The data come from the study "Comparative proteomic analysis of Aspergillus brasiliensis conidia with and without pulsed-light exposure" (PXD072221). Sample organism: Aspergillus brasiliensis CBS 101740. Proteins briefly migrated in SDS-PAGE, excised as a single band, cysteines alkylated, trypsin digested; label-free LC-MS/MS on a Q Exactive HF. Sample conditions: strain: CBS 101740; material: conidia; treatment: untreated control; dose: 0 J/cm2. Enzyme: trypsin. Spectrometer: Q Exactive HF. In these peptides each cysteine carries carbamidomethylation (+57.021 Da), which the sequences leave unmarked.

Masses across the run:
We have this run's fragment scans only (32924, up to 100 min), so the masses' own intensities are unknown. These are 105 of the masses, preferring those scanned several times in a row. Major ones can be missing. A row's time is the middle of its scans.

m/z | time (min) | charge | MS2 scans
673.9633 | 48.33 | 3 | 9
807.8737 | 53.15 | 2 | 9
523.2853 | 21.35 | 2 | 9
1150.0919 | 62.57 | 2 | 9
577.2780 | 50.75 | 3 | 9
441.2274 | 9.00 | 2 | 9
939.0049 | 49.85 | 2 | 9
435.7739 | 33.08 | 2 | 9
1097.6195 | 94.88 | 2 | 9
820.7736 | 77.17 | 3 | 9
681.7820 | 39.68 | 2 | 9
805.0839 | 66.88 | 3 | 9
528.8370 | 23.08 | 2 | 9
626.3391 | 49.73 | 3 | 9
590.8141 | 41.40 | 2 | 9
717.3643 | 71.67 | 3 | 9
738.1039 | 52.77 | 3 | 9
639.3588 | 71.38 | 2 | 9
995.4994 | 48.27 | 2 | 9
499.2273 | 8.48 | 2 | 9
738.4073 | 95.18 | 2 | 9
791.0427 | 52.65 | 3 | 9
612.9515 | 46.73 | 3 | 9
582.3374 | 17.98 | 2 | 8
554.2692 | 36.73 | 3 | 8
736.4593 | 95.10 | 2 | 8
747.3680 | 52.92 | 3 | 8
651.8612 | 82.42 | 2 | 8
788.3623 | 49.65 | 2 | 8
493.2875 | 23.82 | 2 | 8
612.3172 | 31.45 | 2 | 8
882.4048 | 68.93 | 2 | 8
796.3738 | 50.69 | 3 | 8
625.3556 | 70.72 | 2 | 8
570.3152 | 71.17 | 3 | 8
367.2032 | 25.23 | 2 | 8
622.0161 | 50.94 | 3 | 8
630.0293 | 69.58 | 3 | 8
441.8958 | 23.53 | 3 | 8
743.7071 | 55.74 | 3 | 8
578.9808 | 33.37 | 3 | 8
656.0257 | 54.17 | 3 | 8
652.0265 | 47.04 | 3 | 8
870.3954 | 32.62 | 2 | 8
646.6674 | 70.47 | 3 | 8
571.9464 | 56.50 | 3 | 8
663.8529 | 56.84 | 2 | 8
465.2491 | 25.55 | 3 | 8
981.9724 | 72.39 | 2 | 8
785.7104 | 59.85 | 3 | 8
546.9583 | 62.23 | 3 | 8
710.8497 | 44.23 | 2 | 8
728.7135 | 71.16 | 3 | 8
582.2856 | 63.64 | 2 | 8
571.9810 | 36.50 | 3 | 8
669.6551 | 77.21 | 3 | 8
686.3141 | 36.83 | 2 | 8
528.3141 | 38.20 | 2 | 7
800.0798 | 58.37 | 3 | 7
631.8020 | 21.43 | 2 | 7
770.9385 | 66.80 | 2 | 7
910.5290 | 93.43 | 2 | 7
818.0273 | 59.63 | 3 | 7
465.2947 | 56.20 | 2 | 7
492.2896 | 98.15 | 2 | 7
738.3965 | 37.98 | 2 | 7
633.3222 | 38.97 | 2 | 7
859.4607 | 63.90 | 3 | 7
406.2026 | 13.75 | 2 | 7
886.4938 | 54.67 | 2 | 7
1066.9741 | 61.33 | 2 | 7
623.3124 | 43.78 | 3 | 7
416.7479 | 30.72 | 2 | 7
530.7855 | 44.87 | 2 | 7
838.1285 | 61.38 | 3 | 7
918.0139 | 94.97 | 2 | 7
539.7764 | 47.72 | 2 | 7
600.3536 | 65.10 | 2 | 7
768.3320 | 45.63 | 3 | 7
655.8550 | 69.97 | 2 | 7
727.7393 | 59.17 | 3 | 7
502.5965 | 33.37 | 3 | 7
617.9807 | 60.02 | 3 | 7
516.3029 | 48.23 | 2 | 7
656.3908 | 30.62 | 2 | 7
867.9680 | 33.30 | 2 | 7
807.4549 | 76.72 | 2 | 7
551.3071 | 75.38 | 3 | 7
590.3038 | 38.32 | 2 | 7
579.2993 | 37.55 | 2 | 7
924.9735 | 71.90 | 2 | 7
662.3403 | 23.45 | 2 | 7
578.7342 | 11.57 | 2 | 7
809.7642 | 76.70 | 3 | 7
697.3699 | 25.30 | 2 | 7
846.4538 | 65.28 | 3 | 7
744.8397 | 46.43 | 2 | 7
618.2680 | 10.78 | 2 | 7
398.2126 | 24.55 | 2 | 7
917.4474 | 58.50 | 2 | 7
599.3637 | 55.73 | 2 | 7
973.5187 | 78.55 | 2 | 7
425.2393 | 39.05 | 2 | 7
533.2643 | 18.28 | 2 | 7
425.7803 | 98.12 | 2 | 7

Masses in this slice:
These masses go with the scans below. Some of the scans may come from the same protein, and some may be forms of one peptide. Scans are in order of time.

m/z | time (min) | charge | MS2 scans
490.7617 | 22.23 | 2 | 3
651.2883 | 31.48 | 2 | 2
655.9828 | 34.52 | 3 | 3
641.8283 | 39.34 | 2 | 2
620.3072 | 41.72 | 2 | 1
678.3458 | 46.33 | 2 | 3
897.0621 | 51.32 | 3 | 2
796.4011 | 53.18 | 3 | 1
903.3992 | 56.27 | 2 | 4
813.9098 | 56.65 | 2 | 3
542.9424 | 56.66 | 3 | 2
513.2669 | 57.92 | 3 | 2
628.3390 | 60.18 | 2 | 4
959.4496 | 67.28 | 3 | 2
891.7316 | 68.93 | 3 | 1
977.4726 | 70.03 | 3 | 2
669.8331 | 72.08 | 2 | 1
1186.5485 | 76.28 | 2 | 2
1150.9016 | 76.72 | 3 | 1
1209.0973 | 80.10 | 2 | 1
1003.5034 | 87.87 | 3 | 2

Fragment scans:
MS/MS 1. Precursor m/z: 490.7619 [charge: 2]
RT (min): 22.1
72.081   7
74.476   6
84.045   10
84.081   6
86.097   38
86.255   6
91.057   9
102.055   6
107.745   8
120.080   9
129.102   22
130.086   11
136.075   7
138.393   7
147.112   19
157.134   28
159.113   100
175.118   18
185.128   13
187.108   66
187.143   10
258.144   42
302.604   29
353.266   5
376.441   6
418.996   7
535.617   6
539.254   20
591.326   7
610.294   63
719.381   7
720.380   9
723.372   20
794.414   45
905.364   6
Peak labels: [(175.12, "y1"), (539.25, "y4"), (610.29, "y5"), (723.37, "y6"), (794.41, "y7"), (187.11, "b2"), (258.14, "b3"), (159.11, "a2"), (157.13, "int. AI-28"), (185.13, "int. AI"), (72.08, "immonium V"), (86.10, "immonium L/I"), (136.08, "immonium Y")]
Putative IDs:
  SVAIASYNR | 99%

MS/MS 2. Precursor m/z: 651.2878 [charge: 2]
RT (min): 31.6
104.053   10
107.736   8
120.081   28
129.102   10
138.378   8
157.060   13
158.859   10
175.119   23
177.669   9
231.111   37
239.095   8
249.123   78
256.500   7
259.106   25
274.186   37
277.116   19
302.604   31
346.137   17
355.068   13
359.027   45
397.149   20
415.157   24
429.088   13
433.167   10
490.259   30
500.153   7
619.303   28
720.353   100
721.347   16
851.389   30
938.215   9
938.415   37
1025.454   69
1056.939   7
Peak labels: [(175.12, "y1"), (274.19, "y2"), (490.26, "y4"), (619.30, "y5"), (720.35, "y6"), (851.39, "y7"), (938.42, "y8"), (1025.45, "y9"), (277.12, "b2"), (259.11, "b2-18"), (346.14, "b3-18"), (433.17, "b4-18"), (249.12, "a2"), (104.05, "immonium M"), (120.08, "immonium F")]
Putative IDs:
  EFSSMTESEVR | 99%

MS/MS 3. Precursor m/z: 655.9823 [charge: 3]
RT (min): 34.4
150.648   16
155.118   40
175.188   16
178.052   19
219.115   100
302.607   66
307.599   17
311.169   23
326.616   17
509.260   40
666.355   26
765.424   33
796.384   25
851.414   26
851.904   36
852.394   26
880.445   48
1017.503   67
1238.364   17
Peak labels: [(666.36, "y5"), (765.42, "y6"), (880.45, "y7"), (1017.50, "y8"), (509.26, "y8(2+)"), (796.38, "y14(2+)"), (851.41, "y15-18(2+)"), (851.90, "y15-17(2+)"), (311.17, "b3-64"), (219.12, "a2")]
Putative IDs:
  M(ox)VQSDTASIHDVTVQYR | 90%

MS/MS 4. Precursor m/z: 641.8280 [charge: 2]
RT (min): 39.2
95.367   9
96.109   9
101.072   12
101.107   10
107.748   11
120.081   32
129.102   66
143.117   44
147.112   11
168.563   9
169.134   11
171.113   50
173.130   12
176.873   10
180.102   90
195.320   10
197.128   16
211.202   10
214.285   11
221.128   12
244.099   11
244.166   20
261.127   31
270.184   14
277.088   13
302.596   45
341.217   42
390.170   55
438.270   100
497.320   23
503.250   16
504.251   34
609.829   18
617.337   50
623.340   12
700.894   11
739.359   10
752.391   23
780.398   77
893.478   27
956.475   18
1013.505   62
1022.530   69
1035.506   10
Peak labels: [(504.25, "y4"), (617.34, "y5"), (780.40, "y6"), (893.48, "y7"), (1022.53, "y8"), (261.13, "b2"), (390.17, "b3"), (503.25, "b4"), (197.13, "b2-64"), (609.83, "precursor-64(2+)"), (101.07, "immonium Q")]
Putative IDs:
  LM(ox)ELYLSQNR | 99%
Looks chimeric with: GLVGGFENAPPPK, 2+, precursor 641.84. Ions: y1 147.11, b2 171.11, y2 244.17, b3 270.18, y3 341.22, y4 438.27, y7 752.39, y10 1013.51

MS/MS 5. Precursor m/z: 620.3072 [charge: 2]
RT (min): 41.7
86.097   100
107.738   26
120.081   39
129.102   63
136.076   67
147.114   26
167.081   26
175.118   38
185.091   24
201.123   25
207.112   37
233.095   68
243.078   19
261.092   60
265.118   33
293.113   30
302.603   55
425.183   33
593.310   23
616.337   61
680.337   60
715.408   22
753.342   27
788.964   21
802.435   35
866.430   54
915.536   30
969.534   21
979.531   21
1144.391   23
Peak labels: [(175.12, "y1"), (593.31, "y5"), (680.34, "y6"), (866.43, "y8"), (979.53, "y9"), (261.09, "b2"), (616.34, "y6-64"), (715.41, "y7-64"), (243.08, "b2-18"), (233.10, "a2"), (86.10, "immonium L/I")]
Putative IDs:
  EMLSVSGTIM(ox)R | 99%

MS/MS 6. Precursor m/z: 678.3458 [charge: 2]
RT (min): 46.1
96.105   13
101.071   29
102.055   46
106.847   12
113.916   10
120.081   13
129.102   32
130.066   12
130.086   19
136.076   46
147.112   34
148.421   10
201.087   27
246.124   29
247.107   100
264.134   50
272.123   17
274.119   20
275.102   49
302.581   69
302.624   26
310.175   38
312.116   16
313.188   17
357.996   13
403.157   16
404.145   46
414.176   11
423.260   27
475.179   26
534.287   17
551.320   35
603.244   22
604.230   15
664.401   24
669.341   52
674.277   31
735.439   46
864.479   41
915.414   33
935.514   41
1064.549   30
Peak labels: [(147.11, "y1"), (310.18, "y2"), (423.26, "y3"), (551.32, "y4"), (664.40, "y5"), (735.44, "y6"), (864.48, "y7"), (935.51, "y8"), (1064.55, "y9"), (129.10, "y1-18"), (130.09, "y1-17"), (534.29, "y4-17"), (274.12, "b2-18"), (275.10, "b2-17"), (403.16, "b3-18"), (404.15, "b3-17"), (475.18, "b4-17"), (603.24, "b5-18"), (674.28, "b6-18"), (915.41, "b8-18"), (101.07, "a1"), (264.13, "a2"), (669.34, "precursor-18(2+)"), (201.09, "int. EA"), (272.12, "int. AEA"), (313.19, "int. AIQ"), (102.06, "immonium E"), (136.08, "immonium Y")]
Putative IDs:
  QYEAEAIQLYK | 99%

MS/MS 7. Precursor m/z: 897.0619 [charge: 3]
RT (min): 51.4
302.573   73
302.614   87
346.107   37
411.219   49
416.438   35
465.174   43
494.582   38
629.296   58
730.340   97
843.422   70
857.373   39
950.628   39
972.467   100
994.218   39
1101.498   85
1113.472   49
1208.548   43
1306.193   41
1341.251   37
Peak labels: [(411.22, "y3"), (629.30, "y5"), (730.34, "y6"), (843.42, "y7"), (972.47, "y8"), (1101.50, "y9"), (1113.47, "b10"), (1208.55, "b11-18")]
Putative IDs:
  STQGWAHEESLSQM(ox)EEITSMYTK | 90%

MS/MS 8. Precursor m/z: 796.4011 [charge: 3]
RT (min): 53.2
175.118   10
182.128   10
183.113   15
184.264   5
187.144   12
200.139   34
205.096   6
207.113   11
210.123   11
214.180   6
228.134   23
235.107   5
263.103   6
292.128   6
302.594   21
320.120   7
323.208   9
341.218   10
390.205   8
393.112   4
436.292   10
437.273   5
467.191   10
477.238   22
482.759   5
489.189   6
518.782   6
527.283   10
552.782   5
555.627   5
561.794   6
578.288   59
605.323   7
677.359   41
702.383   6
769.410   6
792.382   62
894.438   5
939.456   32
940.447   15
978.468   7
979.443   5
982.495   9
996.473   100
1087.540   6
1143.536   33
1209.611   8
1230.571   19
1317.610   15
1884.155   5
Peak labels: [(175.12, "y1"), (390.21, "y3"), (477.24, "y4"), (578.29, "y5"), (677.36, "y6"), (792.38, "y7"), (939.46, "y8"), (996.47, "y9"), (1143.54, "y10"), (1230.57, "y11"), (1317.61, "y12"), (228.13, "b2"), (341.22, "b3"), (978.47, "y9-18"), (979.44, "y9-17"), (210.12, "b2-18"), (323.21, "b3-18"), (436.29, "b4-18"), (437.27, "b4-17"), (527.28, "b10-17(2+)"), (200.14, "a2"), (205.10, "int. FG"), (207.11, "int. SF-28"), (235.11, "int. SF"), (263.10, "int. FD"), (292.13, "int. SFG"), (467.19, "int. FGFD")]
Putative IDs:
  QVILKDTSNASSFGFDVTSSQR | 99%

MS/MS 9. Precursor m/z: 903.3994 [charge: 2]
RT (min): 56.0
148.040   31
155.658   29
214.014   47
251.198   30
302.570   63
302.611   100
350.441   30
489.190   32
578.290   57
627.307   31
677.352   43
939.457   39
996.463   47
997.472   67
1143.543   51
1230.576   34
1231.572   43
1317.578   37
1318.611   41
Compared with scan 8, this peptide measures about 581.40 Da lighter. Shared peaks include that scan's y5, y6, y8, y9, y10 and y11.
Peak labels: [(578.29, "y5"), (677.35, "y6"), (939.46, "y8"), (996.46, "y9"), (1143.54, "y10"), (1230.58, "y11"), (489.19, "b5"), (1231.57, "y11 isotope")]
Putative IDs:
  DTSNASSFGFDVTSSQR | 90%

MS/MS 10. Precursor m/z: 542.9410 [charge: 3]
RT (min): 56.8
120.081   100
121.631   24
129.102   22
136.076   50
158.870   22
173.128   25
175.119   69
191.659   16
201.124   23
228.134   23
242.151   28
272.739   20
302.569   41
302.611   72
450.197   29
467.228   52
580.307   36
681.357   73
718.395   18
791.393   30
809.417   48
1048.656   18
Peak labels: [(175.12, "y1"), (467.23, "y3"), (580.31, "y4"), (681.36, "y5"), (809.42, "y6"), (242.15, "b2"), (450.20, "y3-17"), (228.13, "int. VQ"), (120.08, "immonium F"), (136.08, "immonium Y")]
Putative IDs:
  LQDQSFVQTIYER | 99%

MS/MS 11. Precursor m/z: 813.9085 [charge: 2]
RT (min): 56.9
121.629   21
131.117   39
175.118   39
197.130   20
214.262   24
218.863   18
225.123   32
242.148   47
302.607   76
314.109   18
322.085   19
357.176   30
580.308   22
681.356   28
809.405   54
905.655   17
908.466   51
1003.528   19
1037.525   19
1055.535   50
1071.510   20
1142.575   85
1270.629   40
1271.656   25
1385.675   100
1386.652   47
The same neutral mass as scan 10, at another charge and at about the same time. Recurring here: that scan's b2, y1, y4, y5 and y6.
Peak labels: [(175.12, "y1"), (580.31, "y4"), (681.36, "y5"), (809.41, "y6"), (908.47, "y7"), (1055.54, "y8"), (1142.58, "y9"), (1270.63, "y10"), (1385.68, "y11"), (242.15, "b2"), (357.18, "b3"), (1037.53, "y8-18"), (225.12, "b2-17")]
Putative IDs:
  LQDQSFVQTIYER | 99%

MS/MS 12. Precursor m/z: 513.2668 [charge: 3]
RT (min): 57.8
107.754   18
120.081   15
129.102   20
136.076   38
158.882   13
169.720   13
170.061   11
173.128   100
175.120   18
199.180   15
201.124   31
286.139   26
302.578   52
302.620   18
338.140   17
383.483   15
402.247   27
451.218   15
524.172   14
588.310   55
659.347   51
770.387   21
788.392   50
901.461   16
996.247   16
Peak labels: [(175.12, "y1"), (402.25, "y3"), (588.31, "y5"), (659.35, "y6"), (788.39, "y7"), (201.12, "b2"), (770.39, "y7-18"), (173.13, "a2"), (451.22, "int. SSYI"), (136.08, "immonium Y")]
Putative IDs:
  SIVSSYIEAGEINR | 99%

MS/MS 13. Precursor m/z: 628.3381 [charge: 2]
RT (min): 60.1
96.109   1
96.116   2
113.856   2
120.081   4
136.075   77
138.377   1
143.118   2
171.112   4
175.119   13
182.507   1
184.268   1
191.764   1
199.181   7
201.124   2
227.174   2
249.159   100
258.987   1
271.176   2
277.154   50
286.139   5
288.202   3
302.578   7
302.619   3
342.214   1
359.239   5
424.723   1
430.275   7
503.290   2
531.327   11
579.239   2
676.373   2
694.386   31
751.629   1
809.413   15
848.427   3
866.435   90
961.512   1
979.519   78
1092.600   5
Peak labels: [(175.12, "y1"), (288.20, "y2"), (359.24, "y3"), (430.28, "y4"), (531.33, "y5"), (694.39, "y6"), (809.41, "y7"), (866.44, "y8"), (979.52, "y9"), (1092.60, "y10"), (277.15, "b2"), (271.18, "y2-17"), (342.21, "y3-17"), (676.37, "y6-18"), (848.43, "y8-18"), (961.51, "y9-18"), (249.16, "a2"), (143.12, "int. IG-28"), (171.11, "int. IG"), (199.18, "int. LI-28"), (227.17, "int. LI"), (286.14, "int. IGD"), (136.08, "immonium Y")]
Putative IDs:
  YLIGDYTAAIR | 99%

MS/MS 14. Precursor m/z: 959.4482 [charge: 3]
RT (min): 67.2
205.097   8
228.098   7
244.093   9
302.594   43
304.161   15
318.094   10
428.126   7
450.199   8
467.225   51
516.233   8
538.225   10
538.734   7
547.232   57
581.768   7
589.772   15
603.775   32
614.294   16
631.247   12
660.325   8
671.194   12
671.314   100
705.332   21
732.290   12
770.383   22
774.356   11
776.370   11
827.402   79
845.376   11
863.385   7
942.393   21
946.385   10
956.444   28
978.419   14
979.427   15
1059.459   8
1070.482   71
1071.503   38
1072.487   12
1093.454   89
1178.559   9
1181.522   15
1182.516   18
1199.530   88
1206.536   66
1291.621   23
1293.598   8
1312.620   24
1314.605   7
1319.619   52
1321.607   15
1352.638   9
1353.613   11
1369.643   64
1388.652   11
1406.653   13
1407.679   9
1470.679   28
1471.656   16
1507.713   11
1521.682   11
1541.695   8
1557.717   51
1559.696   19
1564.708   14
Peak labels: [(304.16, "y2"), (467.23, "y3"), (614.29, "y4"), (671.31, "y5"), (770.38, "y6"), (827.40, "y7"), (956.44, "y8"), (1070.48, "y9"), (1199.53, "y10"), (1312.62, "y11"), (1369.64, "y12"), (1470.68, "y13"), (1557.72, "y14"), (205.10, "b2"), (705.33, "b7"), (776.37, "b8"), (978.42, "b10"), (1093.45, "b11"), (547.23, "b11(2+)"), (1206.54, "b12"), (603.78, "b12(2+)"), (1319.62, "b13"), (660.33, "b13(2+)"), (1406.65, "b14"), (1507.71, "b15"), (1564.71, "b16"), (450.20, "y3-17"), (1181.52, "y10-18"), (1182.52, "y10-17"), (845.38, "b9-18"), (538.23, "b11-18(2+)"), (1388.65, "b14-18"), (774.36, "b16-17(2+)"), (1291.62, "a13"), (244.09, "int. EN"), (318.09, "int. SDD"), (979.43, "b10 isotope")]
Putative IDs:
  FGSGRAEASDDLLSTGIENEGVGFYER | 99%

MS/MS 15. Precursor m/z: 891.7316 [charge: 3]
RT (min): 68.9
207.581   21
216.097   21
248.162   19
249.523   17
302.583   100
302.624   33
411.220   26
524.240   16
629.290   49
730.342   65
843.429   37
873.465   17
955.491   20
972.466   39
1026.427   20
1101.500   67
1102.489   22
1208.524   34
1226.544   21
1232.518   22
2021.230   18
Against scan 7, the neutral mass is about 15.99 Da lighter. Recurring here: that scan's y3, y5, y6, y7, y8 and y9.
Peak labels: [(248.16, "y2"), (411.22, "y3"), (629.29, "y5"), (730.34, "y6"), (843.43, "y7"), (972.47, "y8"), (1101.50, "y9"), (1026.43, "b9"), (1226.54, "b11"), (1208.52, "b11-18"), (216.10, "int. SQ")]
Putative IDs:
  STQGWAHEESLSQMEEITSMYTK | 90%

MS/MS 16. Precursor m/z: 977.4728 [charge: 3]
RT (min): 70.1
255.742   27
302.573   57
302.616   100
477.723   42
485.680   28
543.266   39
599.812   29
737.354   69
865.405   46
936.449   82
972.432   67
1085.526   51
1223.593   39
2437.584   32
Peak labels: [(737.35, "y6"), (865.41, "y7"), (936.45, "y8"), (1223.59, "y11"), (972.43, "b9"), (1085.53, "b10"), (543.27, "b10(2+)"), (599.81, "b11(2+)"), (477.72, "b9-18(2+)")]
Putative IDs:
  HASTVEM(ox)TVLLSQMYTSVAQGYQNQK | 90%

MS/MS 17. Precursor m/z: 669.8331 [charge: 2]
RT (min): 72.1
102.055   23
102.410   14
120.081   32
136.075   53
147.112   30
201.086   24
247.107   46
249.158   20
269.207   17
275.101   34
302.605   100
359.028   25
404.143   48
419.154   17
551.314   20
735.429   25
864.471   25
Against scan 6, this peptide measures about 17.03 Da lighter. The peaks in common include scan 6's y1, y4, y6 and y7.
Peak labels: [(147.11, "y1"), (551.31, "y4"), (735.43, "y6"), (864.47, "y7"), (275.10, "b2"), (404.14, "b3"), (247.11, "a2"), (201.09, "int. EA"), (102.06, "immonium E"), (136.08, "immonium Y")]
Putative IDs:
  (pyro)-QYEAEAIQLYK | 99%

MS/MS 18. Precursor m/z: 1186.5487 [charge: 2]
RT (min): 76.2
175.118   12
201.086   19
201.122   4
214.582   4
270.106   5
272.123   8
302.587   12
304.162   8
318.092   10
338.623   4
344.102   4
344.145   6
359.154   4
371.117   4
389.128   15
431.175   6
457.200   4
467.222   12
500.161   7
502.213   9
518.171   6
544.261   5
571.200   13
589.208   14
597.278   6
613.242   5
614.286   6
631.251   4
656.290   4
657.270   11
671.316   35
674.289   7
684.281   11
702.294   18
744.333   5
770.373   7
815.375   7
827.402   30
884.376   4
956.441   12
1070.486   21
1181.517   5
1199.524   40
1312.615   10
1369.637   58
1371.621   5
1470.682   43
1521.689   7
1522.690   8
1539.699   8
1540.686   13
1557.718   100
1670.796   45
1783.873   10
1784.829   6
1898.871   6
Relative to scan 14, this peptide measures about 504.24 Da lighter. The peaks in common include that scan's y7, y8, y9, y10, y11, y12, y13 and y14. Moved by the same mass: scan 14's b7 to 201.09 (b2 here), b8 to 272.12 (b3 here), b11 to 589.21 (b6 here), b12 to 702.29 (b7 here), b13 to 815.38 (b8 here).
Peak labels: [(175.12, "y1"), (304.16, "y2"), (467.22, "y3"), (614.29, "y4"), (671.32, "y5"), (770.37, "y6"), (827.40, "y7"), (956.44, "y8"), (1070.49, "y9"), (1199.52, "y10"), (1312.62, "y11"), (1369.64, "y12"), (1470.68, "y13"), (1557.72, "y14"), (1670.80, "y15"), (1783.87, "y16"), (201.09, "b2"), (272.12, "b3"), (359.15, "b4"), (589.21, "b6"), (702.29, "b7"), (815.38, "b8"), (1181.52, "y10-18"), (1539.70, "y14-18"), (1540.69, "y14-17"), (571.20, "b6-18"), (684.28, "b7-18"), (201.12, "int. LS"), (318.09, "int. SDD"), (344.15, "int. DDL"), (389.13, "int. ASDD"), (431.18, "int. SDDL")]
Putative IDs:
  AEASDDLLSTGIENEGVGFYER | 99%

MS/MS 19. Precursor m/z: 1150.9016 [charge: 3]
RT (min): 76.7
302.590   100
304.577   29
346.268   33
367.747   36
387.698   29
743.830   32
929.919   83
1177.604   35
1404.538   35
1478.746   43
Peak labels: [(1177.60, "y12"), (1478.75, "y15"), (743.83, "b13(2+)"), (929.92, "b17(2+)")]
Putative IDs:
  RGETHMAVSM(ox)LQEATAEILSTETSATQLSAAAK as its M+1 isotope | 30%
  RGETHM(ox)AVSMLQEATAEILSTETSATQLSAAAK as its M+1 isotope | 30%
  anything else | 40%
Same sequence; the site is what is uncertain.

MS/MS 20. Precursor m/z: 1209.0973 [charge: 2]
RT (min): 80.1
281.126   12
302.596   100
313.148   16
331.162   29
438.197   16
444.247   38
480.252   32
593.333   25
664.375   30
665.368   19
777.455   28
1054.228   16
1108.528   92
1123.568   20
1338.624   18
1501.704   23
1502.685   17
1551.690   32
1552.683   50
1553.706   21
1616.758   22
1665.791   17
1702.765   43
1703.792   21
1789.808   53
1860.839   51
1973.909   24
Peak labels: [(480.25, "y4"), (593.33, "y5"), (664.38, "y6"), (777.46, "y7"), (1123.57, "y10"), (1338.62, "y12"), (1501.70, "y13"), (1702.77, "y15"), (1789.81, "y16"), (1860.84, "y17"), (1973.91, "y18"), (331.16, "b3"), (444.25, "b4"), (313.15, "b3-18")]
Putative IDs:
  TTQLLASSNYQSACDLALSAFR | 99%

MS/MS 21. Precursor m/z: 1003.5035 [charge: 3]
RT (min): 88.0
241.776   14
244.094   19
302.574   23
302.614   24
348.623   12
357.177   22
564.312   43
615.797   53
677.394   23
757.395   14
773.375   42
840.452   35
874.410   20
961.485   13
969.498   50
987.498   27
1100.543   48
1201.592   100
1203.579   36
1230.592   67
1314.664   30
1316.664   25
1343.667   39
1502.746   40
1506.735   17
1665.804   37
Peak labels: [(564.31, "y4"), (677.39, "y5"), (840.45, "y6"), (969.50, "y7"), (1100.54, "y8"), (1201.59, "y9"), (1314.66, "y10"), (1502.75, "y12"), (1665.80, "y13"), (773.38, "b7"), (874.41, "b8"), (987.50, "b9"), (1230.59, "b11"), (615.80, "b11(2+)"), (1343.67, "b12"), (1506.74, "b13"), (357.18, "int. LNE")]
Putative IDs:
  VREDSSVTLNEIYSTLTMEYLFLER | 99%

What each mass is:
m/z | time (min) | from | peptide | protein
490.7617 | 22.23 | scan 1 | SVAIASYNR | Nephrocystin 3-like N-terminal domain-containing protein (A0A1L9U3L0)
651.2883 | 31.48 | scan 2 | EFSSMTESEVR | Nephrocystin 3-like N-terminal domain-containing protein (A0A1L9U3L0)
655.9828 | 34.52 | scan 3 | M(ox)VQSDTASIHDVTVQYR | Nephrocystin 3-like N-terminal domain-containing protein (A0A1L9U3L0)
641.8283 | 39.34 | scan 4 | LM(ox)ELYLSQNR | Nephrocystin 3-like N-terminal domain-containing protein (A0A1L9U3L0)
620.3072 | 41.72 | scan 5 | EMLSVSGTIM(ox)R | Nephrocystin 3-like N-terminal domain-containing protein (A0A1L9U3L0)
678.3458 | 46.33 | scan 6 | QYEAEAIQLYK | Nephrocystin 3-like N-terminal domain-containing protein (A0A1L9U3L0)
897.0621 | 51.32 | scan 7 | STQGWAHEESLSQM(ox)EEITSMYTK | Nephrocystin 3-like N-terminal domain-containing protein (A0A1L9U3L0)
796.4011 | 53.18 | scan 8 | QVILKDTSNASSFGFDVTSSQR | Nephrocystin 3-like N-terminal domain-containing protein (A0A1L9U3L0)
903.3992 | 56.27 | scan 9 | DTSNASSFGFDVTSSQR | Nephrocystin 3-like N-terminal domain-containing protein (A0A1L9U3L0)
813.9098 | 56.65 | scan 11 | LQDQSFVQTIYER | Nephrocystin 3-like N-terminal domain-containing protein (A0A1L9U3L0)
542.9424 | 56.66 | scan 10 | LQDQSFVQTIYER | Nephrocystin 3-like N-terminal domain-containing protein (A0A1L9U3L0)
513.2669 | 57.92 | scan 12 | SIVSSYIEAGEINR | Nephrocystin 3-like N-terminal domain-containing protein (A0A1L9U3L0)
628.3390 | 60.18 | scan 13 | YLIGDYTAAIR | Nephrocystin 3-like N-terminal domain-containing protein (A0A1L9U3L0)
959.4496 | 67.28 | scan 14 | FGSGRAEASDDLLSTGIENEGVGFYER | Nephrocystin 3-like N-terminal domain-containing protein (A0A1L9U3L0)
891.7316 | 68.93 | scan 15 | STQGWAHEESLSQMEEITSMYTK | Nephrocystin 3-like N-terminal domain-containing protein (A0A1L9U3L0)
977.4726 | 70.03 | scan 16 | HASTVEM(ox)TVLLSQMYTSVAQGYQNQK | Nephrocystin 3-like N-terminal domain-containing protein (A0A1L9U3L0)
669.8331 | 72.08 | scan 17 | (pyro)-QYEAEAIQLYK | Nephrocystin 3-like N-terminal domain-containing protein (A0A1L9U3L0)
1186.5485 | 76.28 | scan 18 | AEASDDLLSTGIENEGVGFYER | Nephrocystin 3-like N-terminal domain-containing protein (A0A1L9U3L0)
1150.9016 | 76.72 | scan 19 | RGETHMAVSM(ox)LQEATAEILSTETSATQLSAAAK as its M+1 isotope (only a guess) | Nephrocystin 3-like N-terminal domain-containing protein (A0A1L9U3L0), if the peptide is right
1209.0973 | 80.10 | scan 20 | TTQLLASSNYQSACDLALSAFR | Nephrocystin 3-like N-terminal domain-containing protein (A0A1L9U3L0)
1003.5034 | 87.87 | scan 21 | VREDSSVTLNEIYSTLTMEYLFLER | Nephrocystin 3-like N-terminal domain-containing protein (A0A1L9U3L0)

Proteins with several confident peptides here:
- Scans 1, 2, 3, 4, 5, 6, 7, 8, 9, 10, 11, 12, 13, 14, 15, 16, 17, 18, 20 and 21: 17 peptides of Nephrocystin 3-like N-terminal domain-containing protein (ASPBRDRAFT_211648, A0A1L9U3L0). These scans cover residues 1132-1141, 1341-1353, 1360-1376, 1406-1416, 1452-1462, 1477-1499, 1533-1546, 1557-1578, 1593-1617, 1700-1730, 1770-1780, 1862-1872, 1889-1914 and 2028-2054 of its 2059 residues. Scan 19 may belong here too.